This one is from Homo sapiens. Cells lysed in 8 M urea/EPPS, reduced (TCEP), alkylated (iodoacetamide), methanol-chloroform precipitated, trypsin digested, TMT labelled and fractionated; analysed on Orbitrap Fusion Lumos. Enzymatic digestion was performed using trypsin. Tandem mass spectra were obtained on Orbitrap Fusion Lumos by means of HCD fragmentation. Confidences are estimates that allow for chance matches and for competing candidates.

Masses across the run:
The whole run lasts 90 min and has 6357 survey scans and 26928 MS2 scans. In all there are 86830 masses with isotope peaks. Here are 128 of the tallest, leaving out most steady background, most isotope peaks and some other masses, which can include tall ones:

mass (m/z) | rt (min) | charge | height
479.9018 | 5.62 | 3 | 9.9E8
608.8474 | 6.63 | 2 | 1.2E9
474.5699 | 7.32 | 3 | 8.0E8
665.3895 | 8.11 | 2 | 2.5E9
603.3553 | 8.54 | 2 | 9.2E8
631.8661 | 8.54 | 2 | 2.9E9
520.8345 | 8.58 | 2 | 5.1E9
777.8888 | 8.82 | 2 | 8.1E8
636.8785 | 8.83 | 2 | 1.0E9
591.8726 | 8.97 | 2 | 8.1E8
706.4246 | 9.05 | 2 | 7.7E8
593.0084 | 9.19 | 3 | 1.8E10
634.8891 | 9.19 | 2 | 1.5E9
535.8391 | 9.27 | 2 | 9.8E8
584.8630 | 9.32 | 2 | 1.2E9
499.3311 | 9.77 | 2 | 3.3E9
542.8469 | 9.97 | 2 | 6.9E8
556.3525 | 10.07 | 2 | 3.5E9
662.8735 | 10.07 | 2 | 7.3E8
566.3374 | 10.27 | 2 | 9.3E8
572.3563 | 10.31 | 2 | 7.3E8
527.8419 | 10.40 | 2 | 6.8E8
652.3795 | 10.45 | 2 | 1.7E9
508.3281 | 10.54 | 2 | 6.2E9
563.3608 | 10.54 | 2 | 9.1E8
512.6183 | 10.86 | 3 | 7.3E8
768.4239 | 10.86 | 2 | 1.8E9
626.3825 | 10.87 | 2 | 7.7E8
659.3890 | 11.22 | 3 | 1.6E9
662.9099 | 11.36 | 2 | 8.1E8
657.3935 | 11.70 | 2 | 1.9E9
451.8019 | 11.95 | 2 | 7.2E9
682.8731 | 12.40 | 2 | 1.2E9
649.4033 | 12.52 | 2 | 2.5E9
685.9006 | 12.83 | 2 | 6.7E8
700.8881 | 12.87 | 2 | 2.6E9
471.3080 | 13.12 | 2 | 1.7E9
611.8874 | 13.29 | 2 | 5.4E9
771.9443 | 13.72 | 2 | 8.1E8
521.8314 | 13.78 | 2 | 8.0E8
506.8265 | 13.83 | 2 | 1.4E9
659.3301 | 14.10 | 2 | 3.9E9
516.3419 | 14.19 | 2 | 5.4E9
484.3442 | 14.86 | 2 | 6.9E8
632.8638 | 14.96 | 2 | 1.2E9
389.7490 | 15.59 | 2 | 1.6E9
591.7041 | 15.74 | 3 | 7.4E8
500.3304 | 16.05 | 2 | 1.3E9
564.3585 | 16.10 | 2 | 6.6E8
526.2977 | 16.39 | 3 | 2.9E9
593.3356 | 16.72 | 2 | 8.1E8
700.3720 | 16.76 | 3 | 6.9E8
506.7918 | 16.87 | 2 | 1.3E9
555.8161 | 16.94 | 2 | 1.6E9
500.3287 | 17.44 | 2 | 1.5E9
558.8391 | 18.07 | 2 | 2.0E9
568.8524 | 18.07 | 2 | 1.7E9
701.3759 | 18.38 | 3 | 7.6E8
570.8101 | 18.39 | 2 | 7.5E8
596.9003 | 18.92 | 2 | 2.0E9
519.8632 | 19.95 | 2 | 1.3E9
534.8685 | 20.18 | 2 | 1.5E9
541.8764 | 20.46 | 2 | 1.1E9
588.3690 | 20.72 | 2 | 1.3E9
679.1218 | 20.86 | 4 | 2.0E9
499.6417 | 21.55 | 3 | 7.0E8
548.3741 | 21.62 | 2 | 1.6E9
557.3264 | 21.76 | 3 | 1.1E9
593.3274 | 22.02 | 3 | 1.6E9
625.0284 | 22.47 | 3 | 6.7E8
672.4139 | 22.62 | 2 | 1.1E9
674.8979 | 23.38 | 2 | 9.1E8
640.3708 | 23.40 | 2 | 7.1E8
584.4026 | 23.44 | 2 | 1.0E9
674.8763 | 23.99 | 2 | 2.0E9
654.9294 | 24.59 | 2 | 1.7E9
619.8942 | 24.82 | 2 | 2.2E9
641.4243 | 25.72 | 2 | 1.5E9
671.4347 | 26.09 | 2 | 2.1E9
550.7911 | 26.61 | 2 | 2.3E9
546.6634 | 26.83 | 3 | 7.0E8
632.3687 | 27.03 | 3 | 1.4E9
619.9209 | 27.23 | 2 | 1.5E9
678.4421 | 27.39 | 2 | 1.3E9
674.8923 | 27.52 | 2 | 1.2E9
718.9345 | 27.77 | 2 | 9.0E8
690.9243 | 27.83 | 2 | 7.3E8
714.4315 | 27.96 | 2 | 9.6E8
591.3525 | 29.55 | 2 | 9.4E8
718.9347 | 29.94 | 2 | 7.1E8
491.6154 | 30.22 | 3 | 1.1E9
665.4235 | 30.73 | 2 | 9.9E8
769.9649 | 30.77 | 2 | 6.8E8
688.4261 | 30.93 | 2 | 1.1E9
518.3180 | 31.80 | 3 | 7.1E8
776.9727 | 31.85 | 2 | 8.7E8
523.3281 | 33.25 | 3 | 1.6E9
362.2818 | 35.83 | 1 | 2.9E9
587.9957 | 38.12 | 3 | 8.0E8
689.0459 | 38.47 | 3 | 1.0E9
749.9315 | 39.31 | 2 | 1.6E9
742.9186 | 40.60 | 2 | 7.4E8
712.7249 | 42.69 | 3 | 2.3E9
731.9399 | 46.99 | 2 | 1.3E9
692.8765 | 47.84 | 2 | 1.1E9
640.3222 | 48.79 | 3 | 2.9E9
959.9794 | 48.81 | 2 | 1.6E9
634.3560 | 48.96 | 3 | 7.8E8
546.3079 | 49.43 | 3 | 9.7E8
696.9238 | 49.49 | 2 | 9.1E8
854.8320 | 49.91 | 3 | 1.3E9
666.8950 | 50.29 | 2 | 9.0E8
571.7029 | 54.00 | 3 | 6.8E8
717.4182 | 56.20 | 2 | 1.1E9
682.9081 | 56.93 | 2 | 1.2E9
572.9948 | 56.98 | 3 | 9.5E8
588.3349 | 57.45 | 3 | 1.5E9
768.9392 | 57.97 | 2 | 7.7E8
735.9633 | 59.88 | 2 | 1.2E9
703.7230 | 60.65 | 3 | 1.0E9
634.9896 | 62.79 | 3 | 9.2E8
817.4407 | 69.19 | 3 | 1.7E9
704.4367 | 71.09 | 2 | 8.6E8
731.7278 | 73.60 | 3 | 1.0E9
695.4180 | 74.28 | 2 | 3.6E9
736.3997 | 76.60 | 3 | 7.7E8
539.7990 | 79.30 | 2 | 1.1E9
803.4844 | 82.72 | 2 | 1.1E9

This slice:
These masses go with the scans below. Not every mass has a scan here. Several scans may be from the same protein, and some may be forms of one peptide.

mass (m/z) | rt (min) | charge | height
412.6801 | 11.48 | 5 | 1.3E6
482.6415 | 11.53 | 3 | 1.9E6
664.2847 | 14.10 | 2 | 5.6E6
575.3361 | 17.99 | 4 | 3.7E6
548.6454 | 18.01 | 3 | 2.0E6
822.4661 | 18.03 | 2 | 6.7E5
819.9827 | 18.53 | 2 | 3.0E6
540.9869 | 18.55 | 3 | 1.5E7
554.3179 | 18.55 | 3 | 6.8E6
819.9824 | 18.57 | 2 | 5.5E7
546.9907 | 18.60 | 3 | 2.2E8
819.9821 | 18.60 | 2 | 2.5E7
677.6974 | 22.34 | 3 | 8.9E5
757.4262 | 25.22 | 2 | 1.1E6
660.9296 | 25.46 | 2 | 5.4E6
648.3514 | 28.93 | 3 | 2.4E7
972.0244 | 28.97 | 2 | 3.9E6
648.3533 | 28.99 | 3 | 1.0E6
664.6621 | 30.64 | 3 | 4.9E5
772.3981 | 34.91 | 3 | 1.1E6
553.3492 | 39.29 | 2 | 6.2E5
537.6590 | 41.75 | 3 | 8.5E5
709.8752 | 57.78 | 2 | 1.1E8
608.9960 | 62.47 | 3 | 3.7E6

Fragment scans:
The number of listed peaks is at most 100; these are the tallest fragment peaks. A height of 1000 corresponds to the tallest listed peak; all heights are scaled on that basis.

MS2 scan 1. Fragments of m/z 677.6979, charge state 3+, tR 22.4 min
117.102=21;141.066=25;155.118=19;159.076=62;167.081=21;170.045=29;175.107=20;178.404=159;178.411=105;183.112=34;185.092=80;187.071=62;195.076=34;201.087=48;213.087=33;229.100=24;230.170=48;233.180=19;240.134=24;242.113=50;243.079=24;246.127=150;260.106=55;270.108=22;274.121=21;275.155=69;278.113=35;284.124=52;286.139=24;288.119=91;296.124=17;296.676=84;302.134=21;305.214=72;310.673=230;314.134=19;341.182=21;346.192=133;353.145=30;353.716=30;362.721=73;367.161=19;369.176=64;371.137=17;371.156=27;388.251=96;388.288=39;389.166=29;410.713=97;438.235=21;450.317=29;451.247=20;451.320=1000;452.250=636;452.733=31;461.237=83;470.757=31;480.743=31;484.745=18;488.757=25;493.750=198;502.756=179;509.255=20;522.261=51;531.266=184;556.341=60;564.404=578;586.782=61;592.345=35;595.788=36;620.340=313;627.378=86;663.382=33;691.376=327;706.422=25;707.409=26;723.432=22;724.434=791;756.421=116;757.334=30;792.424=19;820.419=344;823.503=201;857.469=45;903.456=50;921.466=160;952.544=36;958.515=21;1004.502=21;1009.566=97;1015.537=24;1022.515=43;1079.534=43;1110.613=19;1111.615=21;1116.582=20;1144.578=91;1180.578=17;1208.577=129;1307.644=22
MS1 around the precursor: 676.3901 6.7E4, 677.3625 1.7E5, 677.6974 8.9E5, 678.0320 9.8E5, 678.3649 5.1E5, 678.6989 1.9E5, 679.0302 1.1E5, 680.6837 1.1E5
Identified fragments: y1 +K[TMTpro] (451.320), y2 +L (564.404), y3 +C[Carbamidomethyl] (724.434), y3 2+ (362.721), y4 +V (823.503), y5 +E (952.544), y6 +G (1009.566), y7 +T (1110.613), b1 +[TMTpro]-M[Oxidation] (452.250), b3 +PA (620.340), b4 +A (691.376), b5 +E (820.419), b6 +T (921.466), b7 +T (1022.515), b8 +G (1079.534), b9 +E (1208.577), b10 +V (1307.644), y3-H2O (706.422), y3-NH3 (707.409), b3-CH4SO (556.341), b4-CH4SO (627.378), b5-CH4SO (756.421), b6-CH4SO (857.469), b6-H2O (903.456), b7-CH4SO (958.515), b7-H2O (1004.502), b8-CH4SO (1015.537), b9-CH4SO (1144.578), a3 (592.345), a4 (663.382), a5 (792.424), a9 (1180.578), int. TG-H2O (141.066), int. TG (159.076), int. GE (187.071), int. AE (201.087), int. PAA (240.134), int. C[Carbamidomethyl]L-CO (246.127), int. VC[Carbamidomethyl] (260.106), int. TGE-H2O (270.108), int. C[Carbamidomethyl]L (274.121), int. AET-H2O (284.124), int. GEV (286.139), int. TGE (288.119), int. AET (302.134), int. PAAE (369.176), int. ETTG (389.166), whole tag (305.214), y7 isotope (1111.615)
Top candidate: [TMTpro]-M[Oxidation]PAAETTGEVC[Carbamidomethyl]LK[TMTpro] [99%]
From: von Willebrand factor A domain-containing protein 5A (VWA5A, O00534)

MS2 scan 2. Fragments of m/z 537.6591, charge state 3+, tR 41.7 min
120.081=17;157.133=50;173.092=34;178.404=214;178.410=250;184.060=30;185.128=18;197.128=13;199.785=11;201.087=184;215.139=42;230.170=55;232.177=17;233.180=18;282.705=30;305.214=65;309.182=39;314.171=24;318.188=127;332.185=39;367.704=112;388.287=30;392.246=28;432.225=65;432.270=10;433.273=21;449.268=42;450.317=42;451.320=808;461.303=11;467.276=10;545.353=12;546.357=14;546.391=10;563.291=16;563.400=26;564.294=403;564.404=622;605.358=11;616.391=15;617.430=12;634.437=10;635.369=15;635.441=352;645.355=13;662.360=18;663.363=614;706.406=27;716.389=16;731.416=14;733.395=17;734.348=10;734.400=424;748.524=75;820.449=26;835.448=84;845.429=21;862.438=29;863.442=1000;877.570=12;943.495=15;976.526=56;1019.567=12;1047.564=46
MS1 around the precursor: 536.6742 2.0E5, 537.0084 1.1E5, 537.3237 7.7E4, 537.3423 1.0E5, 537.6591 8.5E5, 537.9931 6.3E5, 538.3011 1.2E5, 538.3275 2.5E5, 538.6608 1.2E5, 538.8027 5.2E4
Identified fragments: y1 +K[TMTpro] (451.320), y2 +L (564.404), y2 2+ (282.705), y3 +A (635.441), y4 +L (748.524), y5 +E (877.570), b1 +[TMTpro]-S (392.246), b2 +G (449.268), b3 +N[Deamidated] (564.294), b4 +V (663.363), b5 +A (734.400), b6 +E (863.442), b7 +L (976.526), b8 +A (1047.564), y2-H2O (546.391), y3-H2O (617.430), b4-H2O (645.355), b5-H2O (716.389), b6-H2O (845.429), a4 (635.369), a5 (706.406), a6 (835.448), a8 (1019.567), int. LA-CO (157.133), int. AE-CO (173.092), int. LA (185.128), int. AE (201.087), int. AEL (314.171), whole tag (305.214)
Top candidate: [TMTpro]-SGN[Deamidated]VAELALK[TMTpro] [99%]
From: Nuclear autoantigenic sperm protein (NASP, P49321)

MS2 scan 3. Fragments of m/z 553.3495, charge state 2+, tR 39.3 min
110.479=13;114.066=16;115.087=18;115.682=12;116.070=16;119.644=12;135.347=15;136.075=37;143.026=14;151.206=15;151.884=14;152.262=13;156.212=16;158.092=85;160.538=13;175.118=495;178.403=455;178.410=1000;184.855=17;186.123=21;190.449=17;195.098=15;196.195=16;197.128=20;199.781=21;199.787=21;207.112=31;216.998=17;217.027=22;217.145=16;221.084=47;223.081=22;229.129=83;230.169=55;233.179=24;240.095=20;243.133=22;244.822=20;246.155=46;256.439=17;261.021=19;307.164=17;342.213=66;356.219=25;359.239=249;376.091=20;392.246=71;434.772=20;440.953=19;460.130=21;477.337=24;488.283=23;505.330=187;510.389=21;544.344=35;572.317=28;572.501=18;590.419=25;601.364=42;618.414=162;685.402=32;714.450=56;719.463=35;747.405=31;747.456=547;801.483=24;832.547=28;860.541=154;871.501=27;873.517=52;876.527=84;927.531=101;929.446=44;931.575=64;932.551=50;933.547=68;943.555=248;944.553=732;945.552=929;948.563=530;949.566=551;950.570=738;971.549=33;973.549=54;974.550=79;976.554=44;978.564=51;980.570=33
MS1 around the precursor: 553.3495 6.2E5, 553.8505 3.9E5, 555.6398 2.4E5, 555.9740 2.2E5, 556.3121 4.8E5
Identified fragments: y1 +R (175.118), y2 +A (246.155), y3 +L (359.239), y4 +E (488.283), y5 +L (601.364), y6 +L (714.450), b1 +[TMTpro]-S (392.246), b2 +L (505.330), b3 +L (618.414), b4 +E (747.456), b5 +L (860.541), b6 +A (931.575), y1-NH3 (158.092), y2-NH3 (229.129), y3-NH3 (342.213), a2 (477.337), a3 (590.419), a4 (719.463), a5 (832.547), p-H2O 2+ (544.344), int. LLE (356.219)
Top candidate: [TMTpro]-SLLELAR [99%]
From: Nuclear autoantigenic sperm protein (NASP, P49321)

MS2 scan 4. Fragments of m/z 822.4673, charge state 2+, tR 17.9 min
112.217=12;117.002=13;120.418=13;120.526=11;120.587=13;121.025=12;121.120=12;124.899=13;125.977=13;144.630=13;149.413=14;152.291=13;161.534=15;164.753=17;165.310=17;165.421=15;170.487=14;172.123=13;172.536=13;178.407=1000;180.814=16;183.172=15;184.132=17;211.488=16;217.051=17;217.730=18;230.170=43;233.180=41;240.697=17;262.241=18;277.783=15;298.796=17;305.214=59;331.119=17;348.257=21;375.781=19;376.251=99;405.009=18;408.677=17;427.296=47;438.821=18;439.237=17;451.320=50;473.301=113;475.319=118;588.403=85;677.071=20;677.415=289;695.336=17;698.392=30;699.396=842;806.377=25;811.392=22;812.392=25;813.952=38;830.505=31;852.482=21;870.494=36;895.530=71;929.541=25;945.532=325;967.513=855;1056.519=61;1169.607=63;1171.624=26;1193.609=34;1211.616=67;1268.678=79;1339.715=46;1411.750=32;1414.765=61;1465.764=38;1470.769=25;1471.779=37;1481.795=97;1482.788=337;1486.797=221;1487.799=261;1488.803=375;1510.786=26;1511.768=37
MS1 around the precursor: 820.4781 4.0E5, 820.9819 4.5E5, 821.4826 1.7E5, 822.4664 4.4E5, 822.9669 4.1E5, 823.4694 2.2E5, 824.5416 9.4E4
Identified fragments: y1 +K[TMTpro] (451.320), y3 +PE[Cation:Na] (699.396), y7 (1056.519), y8 +L (1169.607), y9 +V (1268.678), b1 +[TMTpro]-A (376.251), b2 +V (475.319), b3 +L (588.403), b6 +GAN (830.505), b7 +D (945.532), b9 +PE[Cation:Na] (1193.609), a1 (348.257), p-NH3 2+ (813.952), whole tag (305.214)
Top candidate: [TMTpro]-AVLGANDPEK[TMTpro] with a sodium ion in place of a proton (+21.982 Da) (unlocalised) [90%]
From: Sterol-4-alpha-carboxylate 3-dehydrogenase, decarboxylating (NSDHL, Q15738)

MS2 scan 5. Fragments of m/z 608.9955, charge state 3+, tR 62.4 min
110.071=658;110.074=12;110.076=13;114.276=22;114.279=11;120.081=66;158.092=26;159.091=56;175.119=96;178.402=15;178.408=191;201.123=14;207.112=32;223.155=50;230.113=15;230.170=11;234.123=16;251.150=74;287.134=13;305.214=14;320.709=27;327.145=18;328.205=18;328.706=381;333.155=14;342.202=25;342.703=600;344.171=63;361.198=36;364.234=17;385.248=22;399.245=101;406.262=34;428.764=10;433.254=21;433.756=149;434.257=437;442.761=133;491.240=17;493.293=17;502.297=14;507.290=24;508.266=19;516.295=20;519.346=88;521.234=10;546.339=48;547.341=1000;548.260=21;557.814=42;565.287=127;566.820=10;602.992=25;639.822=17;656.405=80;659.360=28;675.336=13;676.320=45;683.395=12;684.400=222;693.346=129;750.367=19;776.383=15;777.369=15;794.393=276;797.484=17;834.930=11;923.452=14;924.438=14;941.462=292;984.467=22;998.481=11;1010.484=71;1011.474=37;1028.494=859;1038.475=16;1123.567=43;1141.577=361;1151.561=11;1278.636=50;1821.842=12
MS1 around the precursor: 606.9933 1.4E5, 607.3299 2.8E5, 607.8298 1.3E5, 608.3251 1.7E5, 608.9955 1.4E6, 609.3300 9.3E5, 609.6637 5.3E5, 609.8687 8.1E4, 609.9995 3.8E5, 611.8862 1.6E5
Identified fragments: y1 +R (175.119), y2 +W (361.198), y3 +F (508.266), y4 +G (565.287), y5 +Q (693.346), y6 +T (794.393), y7 +F (941.462), y8 +S (1028.494), y9 +L (1141.577), y10 +H (1278.636), y10 2+ (639.822), b1 +[TMTpro]-E (434.257), b2 +L (547.341), b3 +H (684.400), b3 2+ (342.703), b4 +L (797.484), b4 2+ (399.245), b5 2+ +S (442.761), b6 2+ +F (516.295), b7 2+ +T (566.820), b9 2+ +QG (659.360), y1-NH3 (158.092), y2-NH3 (344.171), y3-NH3 (491.240), y4-NH3 (548.260), y5-NH3 (676.320), y6-H2O (776.383), y6-NH3 (777.369), y7-H2O (923.452), y7-NH3 (924.438), y8-H2O (1010.484), y8-NH3 (1011.474), y9-H2O (1123.567), b5-H2O 2+ (433.756), b6-H2O 2+ (507.290), b7-H2O 2+ (557.814), a1 (406.262), a2 (519.346), a3 (656.405), p-H2O 3+ (602.992), int. LS (201.123), int. LH-CO (223.155), int. TQ (230.113), int. LH (251.150), int. TQG (287.134), int. QGF (333.155), int. LHL (364.234), immonium H (110.071), immonium F (120.081), immonium W (159.091), whole tag (305.214)
Top candidate: [TMTpro]-ELHLSFTQGFWR [99%]
From: GPI-anchor transamidase component PIGT (PIGT, Q969N2)

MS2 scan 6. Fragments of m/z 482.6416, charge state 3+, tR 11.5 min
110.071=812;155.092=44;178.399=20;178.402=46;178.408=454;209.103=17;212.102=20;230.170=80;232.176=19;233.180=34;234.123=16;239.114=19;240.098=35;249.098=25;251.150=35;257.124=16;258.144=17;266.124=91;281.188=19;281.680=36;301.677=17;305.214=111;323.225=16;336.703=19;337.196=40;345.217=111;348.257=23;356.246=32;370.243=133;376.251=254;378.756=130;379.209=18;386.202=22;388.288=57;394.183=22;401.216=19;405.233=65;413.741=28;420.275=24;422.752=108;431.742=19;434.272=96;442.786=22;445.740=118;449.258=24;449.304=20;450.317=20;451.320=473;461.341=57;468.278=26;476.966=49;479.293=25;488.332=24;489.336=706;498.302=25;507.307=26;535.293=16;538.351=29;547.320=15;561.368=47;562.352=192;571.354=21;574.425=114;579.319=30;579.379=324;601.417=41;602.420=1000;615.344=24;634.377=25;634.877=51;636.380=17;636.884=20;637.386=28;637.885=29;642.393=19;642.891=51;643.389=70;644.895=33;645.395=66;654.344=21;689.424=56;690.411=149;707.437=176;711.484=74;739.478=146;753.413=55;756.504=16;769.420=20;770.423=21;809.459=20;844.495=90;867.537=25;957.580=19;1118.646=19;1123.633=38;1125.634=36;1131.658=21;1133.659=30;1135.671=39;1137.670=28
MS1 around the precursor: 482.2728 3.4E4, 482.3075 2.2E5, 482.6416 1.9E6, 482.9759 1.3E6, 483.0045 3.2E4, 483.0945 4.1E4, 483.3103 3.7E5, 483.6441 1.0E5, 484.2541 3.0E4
Identified fragments: y1 +K[TMTpro] (451.320), y2 +Q (579.379), y3 +Q (707.437), y4 +H (844.495), y4 2+ (422.752), y5 +L (957.580), y5 2+ (479.293), b1 +[TMTpro]-A (376.251), b2 +L (489.336), b3 +L (602.420), b4 +H (739.478), b4 2+ (370.243), b5 +Q (867.537), b5 2+ (434.272), b6 2+ +Q (498.302), y2-H2O (561.368), y2-NH3 (562.352), y2-NH3 2+ (281.680), y3-H2O (689.424), y3-NH3 (690.411), a1 (348.257), a2 (461.341), a3 (574.425), a4 (711.484), p-NH3 3+ (476.966), int. LH (251.150), int. QQ (257.124), int. HQ (266.124), int. LHQ (379.209), int. HQQ (394.183), immonium H (110.071), whole tag (305.214)
Top candidate: [TMTpro]-ALLHQQK[TMTpro] [99%]
From: Sodium/calcium exchanger 2 (SLC8A2, Q9UPR5)

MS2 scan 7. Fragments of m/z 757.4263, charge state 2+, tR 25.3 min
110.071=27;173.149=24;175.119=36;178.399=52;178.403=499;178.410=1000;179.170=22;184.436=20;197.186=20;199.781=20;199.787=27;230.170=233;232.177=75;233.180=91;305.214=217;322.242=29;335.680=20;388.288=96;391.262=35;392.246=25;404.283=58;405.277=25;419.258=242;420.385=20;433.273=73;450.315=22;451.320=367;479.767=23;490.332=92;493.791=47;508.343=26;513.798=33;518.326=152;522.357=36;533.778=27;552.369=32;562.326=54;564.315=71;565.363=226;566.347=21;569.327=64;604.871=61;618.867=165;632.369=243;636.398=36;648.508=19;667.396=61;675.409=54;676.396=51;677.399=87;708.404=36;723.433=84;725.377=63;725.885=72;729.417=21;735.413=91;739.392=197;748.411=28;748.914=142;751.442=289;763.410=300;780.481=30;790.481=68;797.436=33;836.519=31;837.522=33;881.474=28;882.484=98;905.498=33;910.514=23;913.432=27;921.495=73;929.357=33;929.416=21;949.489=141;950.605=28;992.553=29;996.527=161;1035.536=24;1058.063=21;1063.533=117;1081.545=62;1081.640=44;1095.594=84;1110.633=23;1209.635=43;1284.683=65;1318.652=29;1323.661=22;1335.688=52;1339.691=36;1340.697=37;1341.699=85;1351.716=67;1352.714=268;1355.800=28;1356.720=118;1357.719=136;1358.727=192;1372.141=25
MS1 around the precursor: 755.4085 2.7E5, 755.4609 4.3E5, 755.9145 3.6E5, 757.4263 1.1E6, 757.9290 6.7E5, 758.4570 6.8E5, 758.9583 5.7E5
Identified fragments: y1 +K[TMTpro] (451.320), y2 +N (565.363), y3 +W (751.442), y4 +M (882.484), y5 +N (996.527), y6 +V (1095.594), b1 +[TMTpro]-N (419.258), b2 +V (518.326), b3 +N (632.369), b4 +M (763.410), b5 +W (949.489), b6 +N (1063.533), a1 (391.262), a2 (490.332), a4 (735.413), a5 (921.495), a6 (1035.536), p-NH3 2+ (748.914), whole tag (305.214)
Top candidate: [TMTpro]-NVNMWNK[TMTpro] [99%]
From: Trinucleotide repeat-containing gene 6A protein (TNRC6A, Q8NDV7)

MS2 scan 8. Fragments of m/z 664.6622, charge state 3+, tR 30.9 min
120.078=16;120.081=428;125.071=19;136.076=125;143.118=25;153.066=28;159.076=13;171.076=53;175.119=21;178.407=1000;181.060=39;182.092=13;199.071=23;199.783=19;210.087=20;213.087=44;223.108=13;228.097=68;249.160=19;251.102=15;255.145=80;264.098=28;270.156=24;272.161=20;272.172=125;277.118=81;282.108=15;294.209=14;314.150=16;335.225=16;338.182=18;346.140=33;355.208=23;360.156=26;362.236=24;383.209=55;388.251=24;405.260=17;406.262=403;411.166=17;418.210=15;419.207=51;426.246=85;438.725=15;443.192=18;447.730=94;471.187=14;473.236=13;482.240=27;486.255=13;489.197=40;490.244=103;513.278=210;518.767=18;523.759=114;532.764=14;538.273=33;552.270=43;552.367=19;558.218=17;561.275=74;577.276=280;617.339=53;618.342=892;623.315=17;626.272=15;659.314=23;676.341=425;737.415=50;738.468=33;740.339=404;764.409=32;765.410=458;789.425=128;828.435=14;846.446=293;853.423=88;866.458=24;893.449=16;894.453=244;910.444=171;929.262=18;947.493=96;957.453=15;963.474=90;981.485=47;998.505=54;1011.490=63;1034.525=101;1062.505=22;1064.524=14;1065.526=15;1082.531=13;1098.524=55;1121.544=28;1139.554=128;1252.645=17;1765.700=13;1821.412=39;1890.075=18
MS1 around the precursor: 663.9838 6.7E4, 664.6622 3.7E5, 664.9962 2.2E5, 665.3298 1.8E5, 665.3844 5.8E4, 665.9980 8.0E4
Identified fragments: y1 +R (175.119), y2 +P (272.172), y3 +M[Oxidation] (419.207), y4 +A (490.244), y5 +S (577.276), y6 +Y (740.339), y7 +L (853.423), y8 +G (910.444), y9 +T (1011.490), y10 +S (1098.524), b1 +[TMTpro]-T (406.262), b3 +PD (618.342), b4 +F (765.410), b5 +E (894.453), b6 +S (981.485), b7 +T (1082.531), b8 +G (1139.554), b9 +L (1252.645), y2-NH3 (255.145), y3-CH4SO (355.208), y4-CH4SO (426.246), y5-CH4SO (513.278), y6-CH4SO (676.341), y7-CH4SO (789.425), y7-H2O 2+ (418.210), y8-CH4SO (846.446), y9-CH4SO (947.493), y10-CH4SO (1034.525), b6-H2O (963.474), b7-H2O (1064.524), b8-H2O (1121.544), a4 (737.415), a5 (866.458), int. TG (159.076), int. PD (213.087), int. YS-CO (223.108), int. YS (251.102), int. TGL (272.161), int. FE (277.118), int. PDF (360.156), int. PDFE (489.197), immonium F (120.081), immonium Y (136.076), b7-H2O isotope (1065.526)
Top candidate: [TMTpro]-TPDFESTGLYSAM[Oxidation]PR [99%]
From: Glycine amidinotransferase, mitochondrial (GATM, P50440)

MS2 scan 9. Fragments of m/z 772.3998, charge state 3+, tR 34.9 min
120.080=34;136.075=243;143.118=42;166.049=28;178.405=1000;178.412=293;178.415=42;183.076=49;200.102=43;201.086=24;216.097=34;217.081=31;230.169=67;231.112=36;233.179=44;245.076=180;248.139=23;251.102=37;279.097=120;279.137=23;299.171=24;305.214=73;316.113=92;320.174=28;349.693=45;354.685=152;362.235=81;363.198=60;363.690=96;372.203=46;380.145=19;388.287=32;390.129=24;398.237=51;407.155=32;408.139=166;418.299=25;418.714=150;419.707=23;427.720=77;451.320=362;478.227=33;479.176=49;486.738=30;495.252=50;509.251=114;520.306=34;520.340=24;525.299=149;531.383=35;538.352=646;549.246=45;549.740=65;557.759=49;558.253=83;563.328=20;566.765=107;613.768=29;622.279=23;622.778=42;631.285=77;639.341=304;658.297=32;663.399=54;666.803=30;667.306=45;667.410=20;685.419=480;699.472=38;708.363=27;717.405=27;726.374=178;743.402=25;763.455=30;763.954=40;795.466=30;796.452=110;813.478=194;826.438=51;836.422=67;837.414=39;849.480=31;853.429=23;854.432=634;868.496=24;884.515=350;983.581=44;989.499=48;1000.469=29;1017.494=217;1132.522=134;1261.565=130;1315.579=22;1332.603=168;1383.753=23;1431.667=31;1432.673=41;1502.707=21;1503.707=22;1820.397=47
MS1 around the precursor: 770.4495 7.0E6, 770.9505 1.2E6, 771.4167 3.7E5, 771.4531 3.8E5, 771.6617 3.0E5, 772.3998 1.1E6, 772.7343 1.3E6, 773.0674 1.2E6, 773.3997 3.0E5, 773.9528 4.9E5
Identified fragments: y1 +K[TMTpro] (451.320), y2 +S (538.352), y3 +F (685.419), y4 +Q (813.478), y5 +A (884.515), y6 +V (983.581), b1 +[TMTpro]-G (362.235), b2 +Y (525.299), b3 +N (639.341), b4 +S (726.374), b5 +Q (854.432), b6 +Y (1017.494), b7 +D (1132.522), b8 +E (1261.565), b9 +A (1332.603), b10 +V (1431.667), b11 +A (1502.707), y2-H2O (520.340), y3-H2O (667.410), y4-H2O (795.466), y4-NH3 (796.452), y4-H2O 2+ (398.237), b4-H2O (708.363), b5-H2O (836.422), b6-NH3 (1000.469), b9-NH3 (1315.579), a5 (826.438), a6 (989.499), int. EA-H2O (183.076), int. AQ (200.102), int. EA (201.086), int. SQ (216.097), int. DE-CO (217.081), int. DE (245.076), int. YD-CO (251.102), int. YD (279.097), int. VAQ (299.171), int. DEA (316.113), int. YDE-H2O (390.129), int. QYD (407.155), int. YDE (408.139), int. YDEA (479.176), immonium F (120.080), immonium Y (136.075), whole tag (305.214), b10 isotope (1432.673), b11 isotope (1503.707)
Top candidate: [TMTpro]-GYNSQYDEAVAQFSK[TMTpro] [99%]
From: Nuclear autoantigenic sperm protein (NASP, P49321)

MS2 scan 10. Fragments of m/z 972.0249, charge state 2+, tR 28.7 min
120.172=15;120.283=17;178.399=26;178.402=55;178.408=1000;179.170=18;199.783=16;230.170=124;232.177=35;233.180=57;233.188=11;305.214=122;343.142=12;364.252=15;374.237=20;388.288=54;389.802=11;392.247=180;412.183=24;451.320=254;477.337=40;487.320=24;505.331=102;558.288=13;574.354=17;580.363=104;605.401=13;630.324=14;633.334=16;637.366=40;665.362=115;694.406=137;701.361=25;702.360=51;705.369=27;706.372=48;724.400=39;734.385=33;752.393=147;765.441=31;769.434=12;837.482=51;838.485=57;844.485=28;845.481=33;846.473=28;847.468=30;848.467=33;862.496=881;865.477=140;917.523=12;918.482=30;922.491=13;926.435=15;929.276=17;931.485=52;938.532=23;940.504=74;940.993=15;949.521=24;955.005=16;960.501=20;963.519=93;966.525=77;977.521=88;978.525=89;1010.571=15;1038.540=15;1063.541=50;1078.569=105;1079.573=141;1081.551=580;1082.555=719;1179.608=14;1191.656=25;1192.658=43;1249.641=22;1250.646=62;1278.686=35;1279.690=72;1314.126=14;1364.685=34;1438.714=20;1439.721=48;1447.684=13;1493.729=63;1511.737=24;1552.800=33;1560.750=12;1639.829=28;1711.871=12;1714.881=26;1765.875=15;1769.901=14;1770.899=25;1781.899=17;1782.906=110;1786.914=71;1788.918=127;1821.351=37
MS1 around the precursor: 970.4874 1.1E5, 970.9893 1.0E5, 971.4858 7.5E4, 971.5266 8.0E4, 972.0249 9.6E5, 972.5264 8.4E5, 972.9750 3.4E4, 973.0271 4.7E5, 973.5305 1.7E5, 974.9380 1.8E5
Identified fragments: y1 +K[TMTpro] (451.320), y2 +E (580.363), y3 +N (694.406), y4 +A (765.441), y5 +P (862.496), y6 +D (977.521), y7 +T (1078.569), y8 +I (1191.656), y9 +S (1278.686), y10 +C[Carbamidomethyl] (1438.714), b1 +[TMTpro]-S (392.247), b2 +L (505.331), b3 +C[Carbamidomethyl] (665.362), b4 +S (752.393), b5 +I (865.477), b6 +T (966.525), b7 +D (1081.551), b9 +PA (1249.641), y5-H2O (844.485), y6-NH3 (960.501), b2-H2O (487.320), b4-H2O (734.385), b5-H2O (847.468), b7-H2O (1063.541), a1 (364.252), a2 (477.337), a3 (637.366), a4 (724.400), a5 (837.482), a6 (938.532), p-NH3 2+ (963.519), int. PANE (412.183), whole tag (305.214), b5-H2O isotope (848.467), y6 isotope (978.525), y7 isotope (1079.573), b7 isotope (1082.555)
Top candidate: [TMTpro]-SLC[Carbamidomethyl]SITDPANEK[TMTpro] [99%]
From: Rap1 GTPase-GDP dissociation stimulator 1 (RAP1GDS1, P52306)

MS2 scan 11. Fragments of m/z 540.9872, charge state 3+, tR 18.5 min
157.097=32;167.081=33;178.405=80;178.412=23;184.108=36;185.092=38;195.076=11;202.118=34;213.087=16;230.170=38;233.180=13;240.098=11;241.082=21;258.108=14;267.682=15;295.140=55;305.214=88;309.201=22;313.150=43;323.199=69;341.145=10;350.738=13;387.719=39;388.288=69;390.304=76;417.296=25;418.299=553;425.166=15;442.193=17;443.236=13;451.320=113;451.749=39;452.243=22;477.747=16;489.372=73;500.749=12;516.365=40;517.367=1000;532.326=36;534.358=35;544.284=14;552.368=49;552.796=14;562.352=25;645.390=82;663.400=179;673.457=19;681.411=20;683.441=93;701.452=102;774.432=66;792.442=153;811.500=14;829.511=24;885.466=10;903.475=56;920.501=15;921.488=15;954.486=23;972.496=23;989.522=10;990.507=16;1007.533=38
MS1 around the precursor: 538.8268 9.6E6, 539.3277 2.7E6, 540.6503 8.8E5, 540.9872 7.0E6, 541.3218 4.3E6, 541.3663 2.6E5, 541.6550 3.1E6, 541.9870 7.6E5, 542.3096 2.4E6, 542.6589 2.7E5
Identified fragments: -
Top candidate: no confident match

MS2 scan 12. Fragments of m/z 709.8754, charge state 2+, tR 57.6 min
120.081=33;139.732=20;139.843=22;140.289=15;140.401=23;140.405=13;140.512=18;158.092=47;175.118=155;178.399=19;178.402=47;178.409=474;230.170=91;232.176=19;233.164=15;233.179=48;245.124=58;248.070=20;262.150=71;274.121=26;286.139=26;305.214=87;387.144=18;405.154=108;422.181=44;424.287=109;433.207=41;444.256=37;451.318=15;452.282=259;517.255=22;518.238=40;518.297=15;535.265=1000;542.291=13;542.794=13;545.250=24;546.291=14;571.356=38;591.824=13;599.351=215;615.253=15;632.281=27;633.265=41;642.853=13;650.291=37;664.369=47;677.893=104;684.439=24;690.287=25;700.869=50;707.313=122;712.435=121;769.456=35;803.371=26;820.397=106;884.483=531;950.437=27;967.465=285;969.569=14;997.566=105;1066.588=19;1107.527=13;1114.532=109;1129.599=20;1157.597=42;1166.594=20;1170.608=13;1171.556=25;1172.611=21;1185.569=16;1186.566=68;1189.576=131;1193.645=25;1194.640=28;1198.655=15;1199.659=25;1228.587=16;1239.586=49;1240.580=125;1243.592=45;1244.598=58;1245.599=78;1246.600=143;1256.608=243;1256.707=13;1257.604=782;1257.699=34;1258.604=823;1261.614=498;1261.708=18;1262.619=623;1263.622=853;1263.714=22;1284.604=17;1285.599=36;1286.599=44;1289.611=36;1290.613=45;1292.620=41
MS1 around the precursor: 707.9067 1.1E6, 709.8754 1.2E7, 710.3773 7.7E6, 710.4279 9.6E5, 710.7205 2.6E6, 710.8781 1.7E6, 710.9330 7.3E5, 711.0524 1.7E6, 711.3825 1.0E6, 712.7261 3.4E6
Identified fragments: y1 +R (175.118), y2 +S (262.150), y3 +C[Carbamidomethyl] (422.181), y4 +L (535.265), y5 +D (650.291), y6 +G (707.313), y7 +L (820.397), y8 +F (967.465), b1 +[TMTpro]-F (452.282), b2 +F (599.351), b3 +L (712.435), b4 +G (769.456), b5 +D (884.483), b6 +L (997.566), b7 +C[Carbamidomethyl] (1157.597), y1-NH3 (158.092), y2-NH3 (245.124), y3-NH3 (405.154), y4-H2O (517.255), y4-NH3 (518.238), y5-H2O (632.281), y5-NH3 (633.265), y6-NH3 (690.287), y7-NH3 (803.371), y8-NH3 (950.437), a1 (424.287), a2 (571.356), a3 (684.439), a6 (969.569), a7 (1129.599), p-H2O 2+ (700.869), int. LGD (286.139), int. FLGD (433.207), immonium F (120.081), whole tag (305.214)
Top candidate: [TMTpro]-FFLGDLC[Carbamidomethyl]SR [99%]
From: Sterol-4-alpha-carboxylate 3-dehydrogenase, decarboxylating (NSDHL, Q15738)

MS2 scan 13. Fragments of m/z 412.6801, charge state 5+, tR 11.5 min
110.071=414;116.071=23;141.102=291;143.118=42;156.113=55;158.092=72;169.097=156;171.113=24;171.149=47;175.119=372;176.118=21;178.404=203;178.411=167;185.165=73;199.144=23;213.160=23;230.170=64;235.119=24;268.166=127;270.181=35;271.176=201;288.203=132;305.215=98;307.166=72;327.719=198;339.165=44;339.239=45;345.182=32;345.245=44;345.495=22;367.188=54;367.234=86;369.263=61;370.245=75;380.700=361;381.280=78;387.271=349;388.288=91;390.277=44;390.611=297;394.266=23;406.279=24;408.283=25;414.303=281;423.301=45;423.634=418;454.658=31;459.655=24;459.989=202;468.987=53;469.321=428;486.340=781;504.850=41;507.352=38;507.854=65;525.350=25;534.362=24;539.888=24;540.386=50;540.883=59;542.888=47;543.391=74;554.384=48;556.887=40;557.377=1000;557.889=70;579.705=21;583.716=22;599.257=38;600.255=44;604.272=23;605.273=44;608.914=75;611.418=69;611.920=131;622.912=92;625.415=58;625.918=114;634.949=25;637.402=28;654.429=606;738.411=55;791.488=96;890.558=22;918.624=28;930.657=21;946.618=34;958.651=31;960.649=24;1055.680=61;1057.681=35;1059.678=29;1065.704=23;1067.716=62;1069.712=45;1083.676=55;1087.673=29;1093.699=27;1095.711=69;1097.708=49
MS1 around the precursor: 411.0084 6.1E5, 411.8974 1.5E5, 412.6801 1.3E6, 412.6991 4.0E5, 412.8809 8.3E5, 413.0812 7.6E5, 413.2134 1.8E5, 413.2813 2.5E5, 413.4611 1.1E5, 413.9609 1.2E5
Identified fragments: y1 +R (175.119), y2 +I (288.203), y3 +V (387.271), y4 +V (486.340), y5 +A (557.377), y6 +P (654.429), y6 2+ (327.719), y7 +H (791.488), y8 +V (890.558), b1 2+ +[TMTpro]-K[TMTpro] (369.263), b2 3+ +K[TMTpro] (390.611), b3 2+ +V (634.949), b3 3+ (423.634), b4 3+ +H (469.321), b6 3+ +PA (525.350), y1-NH3 (158.092), y2-NH3 (271.176), y3-NH3 (370.245), y6-NH3 (637.402), int. PA-CO (141.102), int. AV-CO (143.118), int. PA (169.097), int. AV (171.113), int. VV-CO (171.149), int. VI-CO (185.165), int. VV (199.144), int. VI (213.160), int. HP (235.119), int. PAV (268.166), int. AVV (270.181), int. PAVV (367.234), immonium H (110.071), whole tag (305.215)
Top candidate: [TMTpro]-K[TMTpro]K[TMTpro]VHPAVVIR [99%]
From: Large ribosomal subunit protein uL14 (RPL23, P62829)

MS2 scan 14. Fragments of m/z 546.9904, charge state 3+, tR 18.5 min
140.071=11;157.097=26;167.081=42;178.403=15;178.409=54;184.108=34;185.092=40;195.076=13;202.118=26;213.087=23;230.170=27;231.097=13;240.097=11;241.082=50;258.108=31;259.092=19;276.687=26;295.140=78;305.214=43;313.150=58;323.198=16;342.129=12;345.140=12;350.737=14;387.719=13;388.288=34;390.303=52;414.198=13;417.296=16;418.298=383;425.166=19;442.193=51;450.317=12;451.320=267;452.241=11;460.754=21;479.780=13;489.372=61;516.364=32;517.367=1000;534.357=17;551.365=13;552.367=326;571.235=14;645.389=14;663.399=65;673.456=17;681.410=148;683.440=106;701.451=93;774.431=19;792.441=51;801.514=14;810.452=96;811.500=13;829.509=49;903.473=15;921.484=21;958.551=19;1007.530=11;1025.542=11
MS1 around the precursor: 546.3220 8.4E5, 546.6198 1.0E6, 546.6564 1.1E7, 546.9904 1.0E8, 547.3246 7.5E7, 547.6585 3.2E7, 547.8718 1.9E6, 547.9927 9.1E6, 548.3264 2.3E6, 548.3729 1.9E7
Identified fragments: y1 +K[TMTpro] (451.320), y2 +T (552.367), y2 2+ (276.687), y3 +E (681.410), y4 +E (810.452), y6 +SQ (1025.542), b1 +[TMTpro]-L (418.298), b2 +V (517.367), b4 +PS (701.451), b5 +Q (829.509), b6 +E (958.551), y2-H2O (534.357), y3-H2O (663.399), y4-H2O (792.441), y5-NH3 (921.484), y5-H2O 2+ (460.754), y6-H2O (1007.530), b4-H2O (683.440), b5-H2O (811.500), a1 (390.303), a2 (489.372), a4 (673.456), a5 (801.514), int. PS-CO (157.097), int. PS-H2O (167.081), int. PS (185.092), int. ET-H2O (213.087), int. ET (231.097), int. QE-H2O (240.097), int. EE-H2O (241.082), int. QE (258.108), int. EE (259.092), int. PSQ-H2O (295.140), int. PSQ (313.150), int. SQE (345.140), int. PSQE (442.193), int. PSQEE (571.235), whole tag (305.214)
Top candidate: [TMTpro]-LVPSQEETK[TMTpro] [99%]
From: Nuclear autoantigenic sperm protein (NASP, P49321)

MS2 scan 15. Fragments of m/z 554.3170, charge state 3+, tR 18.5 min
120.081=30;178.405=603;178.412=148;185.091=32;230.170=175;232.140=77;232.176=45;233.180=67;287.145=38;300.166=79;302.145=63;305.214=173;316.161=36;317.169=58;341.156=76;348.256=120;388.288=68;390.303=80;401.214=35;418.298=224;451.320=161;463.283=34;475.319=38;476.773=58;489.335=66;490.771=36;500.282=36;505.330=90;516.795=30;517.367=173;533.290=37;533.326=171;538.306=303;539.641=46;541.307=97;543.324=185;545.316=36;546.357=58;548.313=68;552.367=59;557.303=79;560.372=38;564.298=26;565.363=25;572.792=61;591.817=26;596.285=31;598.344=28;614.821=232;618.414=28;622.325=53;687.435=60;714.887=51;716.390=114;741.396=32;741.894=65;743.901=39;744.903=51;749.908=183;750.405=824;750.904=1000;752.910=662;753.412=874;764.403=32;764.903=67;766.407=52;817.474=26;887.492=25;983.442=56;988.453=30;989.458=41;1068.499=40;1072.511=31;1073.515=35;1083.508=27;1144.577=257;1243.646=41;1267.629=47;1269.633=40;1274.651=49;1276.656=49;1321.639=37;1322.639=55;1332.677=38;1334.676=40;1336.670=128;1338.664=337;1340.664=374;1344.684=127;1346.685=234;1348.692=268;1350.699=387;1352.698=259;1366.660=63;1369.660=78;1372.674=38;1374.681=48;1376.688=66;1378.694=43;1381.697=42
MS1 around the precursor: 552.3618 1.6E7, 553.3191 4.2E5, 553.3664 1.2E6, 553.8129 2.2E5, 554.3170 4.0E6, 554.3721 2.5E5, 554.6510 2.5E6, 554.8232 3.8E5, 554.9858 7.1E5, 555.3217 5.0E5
Identified fragments: -
Top candidate: no peptide assigned

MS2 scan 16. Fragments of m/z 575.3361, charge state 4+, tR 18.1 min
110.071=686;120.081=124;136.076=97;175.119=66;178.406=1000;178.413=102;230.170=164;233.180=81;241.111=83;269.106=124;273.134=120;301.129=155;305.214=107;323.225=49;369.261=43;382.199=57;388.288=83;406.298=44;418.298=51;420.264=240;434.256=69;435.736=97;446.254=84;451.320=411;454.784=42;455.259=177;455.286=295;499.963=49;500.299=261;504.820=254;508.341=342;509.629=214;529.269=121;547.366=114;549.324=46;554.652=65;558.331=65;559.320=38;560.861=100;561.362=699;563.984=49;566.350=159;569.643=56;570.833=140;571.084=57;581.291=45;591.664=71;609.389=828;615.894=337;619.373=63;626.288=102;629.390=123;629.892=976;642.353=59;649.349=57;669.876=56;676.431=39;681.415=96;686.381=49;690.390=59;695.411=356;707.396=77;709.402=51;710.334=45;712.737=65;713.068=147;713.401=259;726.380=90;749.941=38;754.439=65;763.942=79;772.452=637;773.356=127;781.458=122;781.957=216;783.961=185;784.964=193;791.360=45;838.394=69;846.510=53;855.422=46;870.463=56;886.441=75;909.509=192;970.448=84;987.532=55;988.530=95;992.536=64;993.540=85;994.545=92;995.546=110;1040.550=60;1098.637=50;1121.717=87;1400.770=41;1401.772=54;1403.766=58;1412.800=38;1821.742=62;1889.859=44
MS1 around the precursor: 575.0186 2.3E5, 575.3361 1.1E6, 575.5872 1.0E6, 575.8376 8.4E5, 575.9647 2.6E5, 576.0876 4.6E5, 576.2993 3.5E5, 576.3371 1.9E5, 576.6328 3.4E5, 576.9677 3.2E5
Identified fragments: y1 +K[TMTpro] (451.320), y2 +G (508.341), y3 +T (609.389), y4 +Y (772.452), y5 +H (909.509), y5 2+ (455.259), y6 +M (1040.550), b1 2+ +[TMTpro]-K[TMTpro] (369.261), b3 2+ +GD (455.286), b4 2+ +V (504.820), b5 +L (1121.717), b5 2+ (561.362), b6 2+ +H (629.892), b6 3+ (420.264), b7 2+ +M (695.411), b8 2+ +H (763.942), b8 3+ (509.629), b9 3+ +Y (563.984), y4-H2O (754.439), y5-H2O 2+ (446.254), y9-H2O 2+ (686.381), p-H2O 4+ (570.833), p-NH3 4+ (571.084), int. HM-CO (241.111), int. HM (269.106), int. HY-CO (273.134), int. HY (301.129), immonium H (110.071), immonium Y (136.076), whole tag (305.214)
Top candidate: [TMTpro]-K[TMTpro]GDVLHMHYTGK[TMTpro] [99%]
From: Peptidyl-prolyl cis-trans isomerase FKBP2 (FKBP2, P26885)

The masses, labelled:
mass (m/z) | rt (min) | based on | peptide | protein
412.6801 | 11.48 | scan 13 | [TMTpro]-K[TMTpro]K[TMTpro]VHPAVVIR | RPL23
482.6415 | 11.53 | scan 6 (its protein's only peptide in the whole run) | [TMTpro]-ALLHQQK[TMTpro] | SLC8A2 (rests on one peptide)
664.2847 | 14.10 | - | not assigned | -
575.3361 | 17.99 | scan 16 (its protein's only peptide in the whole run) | [TMTpro]-K[TMTpro]GDVLHMHYTGK[TMTpro] | FKBP2 (rests on one peptide)
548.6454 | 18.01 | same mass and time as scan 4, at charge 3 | [TMTpro]-AVLGANDPEK[TMTpro], carrying a sodium ion in place of a proton (+21.982 Da) at an undetermined site | NSDHL
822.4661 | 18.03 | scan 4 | [TMTpro]-AVLGANDPEK[TMTpro] and a sodium ion in place of a proton (+21.982 Da), position not fixed by the fragments | NSDHL
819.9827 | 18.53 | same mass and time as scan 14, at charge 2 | [TMTpro]-LVPSQEETK[TMTpro] | NASP
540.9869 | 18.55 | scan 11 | not assigned | -
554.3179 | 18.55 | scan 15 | not assigned | -
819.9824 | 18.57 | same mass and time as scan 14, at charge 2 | [TMTpro]-LVPSQEETK[TMTpro] | NASP
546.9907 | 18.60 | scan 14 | [TMTpro]-LVPSQEETK[TMTpro] | NASP
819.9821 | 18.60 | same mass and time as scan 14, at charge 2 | [TMTpro]-LVPSQEETK[TMTpro] | NASP
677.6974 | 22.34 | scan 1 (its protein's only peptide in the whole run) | [TMTpro]-M[Oxidation]PAAETTGEVC[Carbamidomethyl]LK[TMTpro] | VWA5A (rests on one peptide)
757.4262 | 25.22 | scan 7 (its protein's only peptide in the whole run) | [TMTpro]-NVNMWNK[TMTpro] | TNRC6A (rests on one peptide)
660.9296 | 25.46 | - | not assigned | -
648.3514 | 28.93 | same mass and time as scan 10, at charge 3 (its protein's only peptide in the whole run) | [TMTpro]-SLC[Carbamidomethyl]SITDPANEK[TMTpro] | RAP1GDS1 (rests on one peptide)
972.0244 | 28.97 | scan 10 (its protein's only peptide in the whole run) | [TMTpro]-SLC[Carbamidomethyl]SITDPANEK[TMTpro] | RAP1GDS1 (rests on one peptide)
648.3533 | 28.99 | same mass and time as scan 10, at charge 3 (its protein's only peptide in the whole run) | [TMTpro]-SLC[Carbamidomethyl]SITDPANEK[TMTpro] | RAP1GDS1 (rests on one peptide)
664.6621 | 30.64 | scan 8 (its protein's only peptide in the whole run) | [TMTpro]-TPDFESTGLYSAM[Oxidation]PR | GATM (rests on one peptide)
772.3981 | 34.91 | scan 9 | [TMTpro]-GYNSQYDEAVAQFSK[TMTpro] | NASP
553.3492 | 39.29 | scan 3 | [TMTpro]-SLLELAR | NASP
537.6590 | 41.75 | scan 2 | [TMTpro]-SGN[Deamidated]VAELALK[TMTpro] | NASP
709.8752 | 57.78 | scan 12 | [TMTpro]-FFLGDLC[Carbamidomethyl]SR | NSDHL
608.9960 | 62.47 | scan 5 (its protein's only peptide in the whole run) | [TMTpro]-ELHLSFTQGFWR | PIGT (rests on one peptide)

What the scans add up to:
- Scans 2, 3, 9 and 14: 4 peptides of Nuclear autoantigenic sperm protein (NASP, P49321). These scans cover residues 94-100, 418-426, 595-609 and 662-671 of its 788 residues.
- Scans 4 and 12: 2 peptides of Sterol-4-alpha-carboxylate 3-dehydrogenase, decarboxylating (NSDHL, Q15738). These scans cover residues 80-88 and 182-191 of its 373 residues.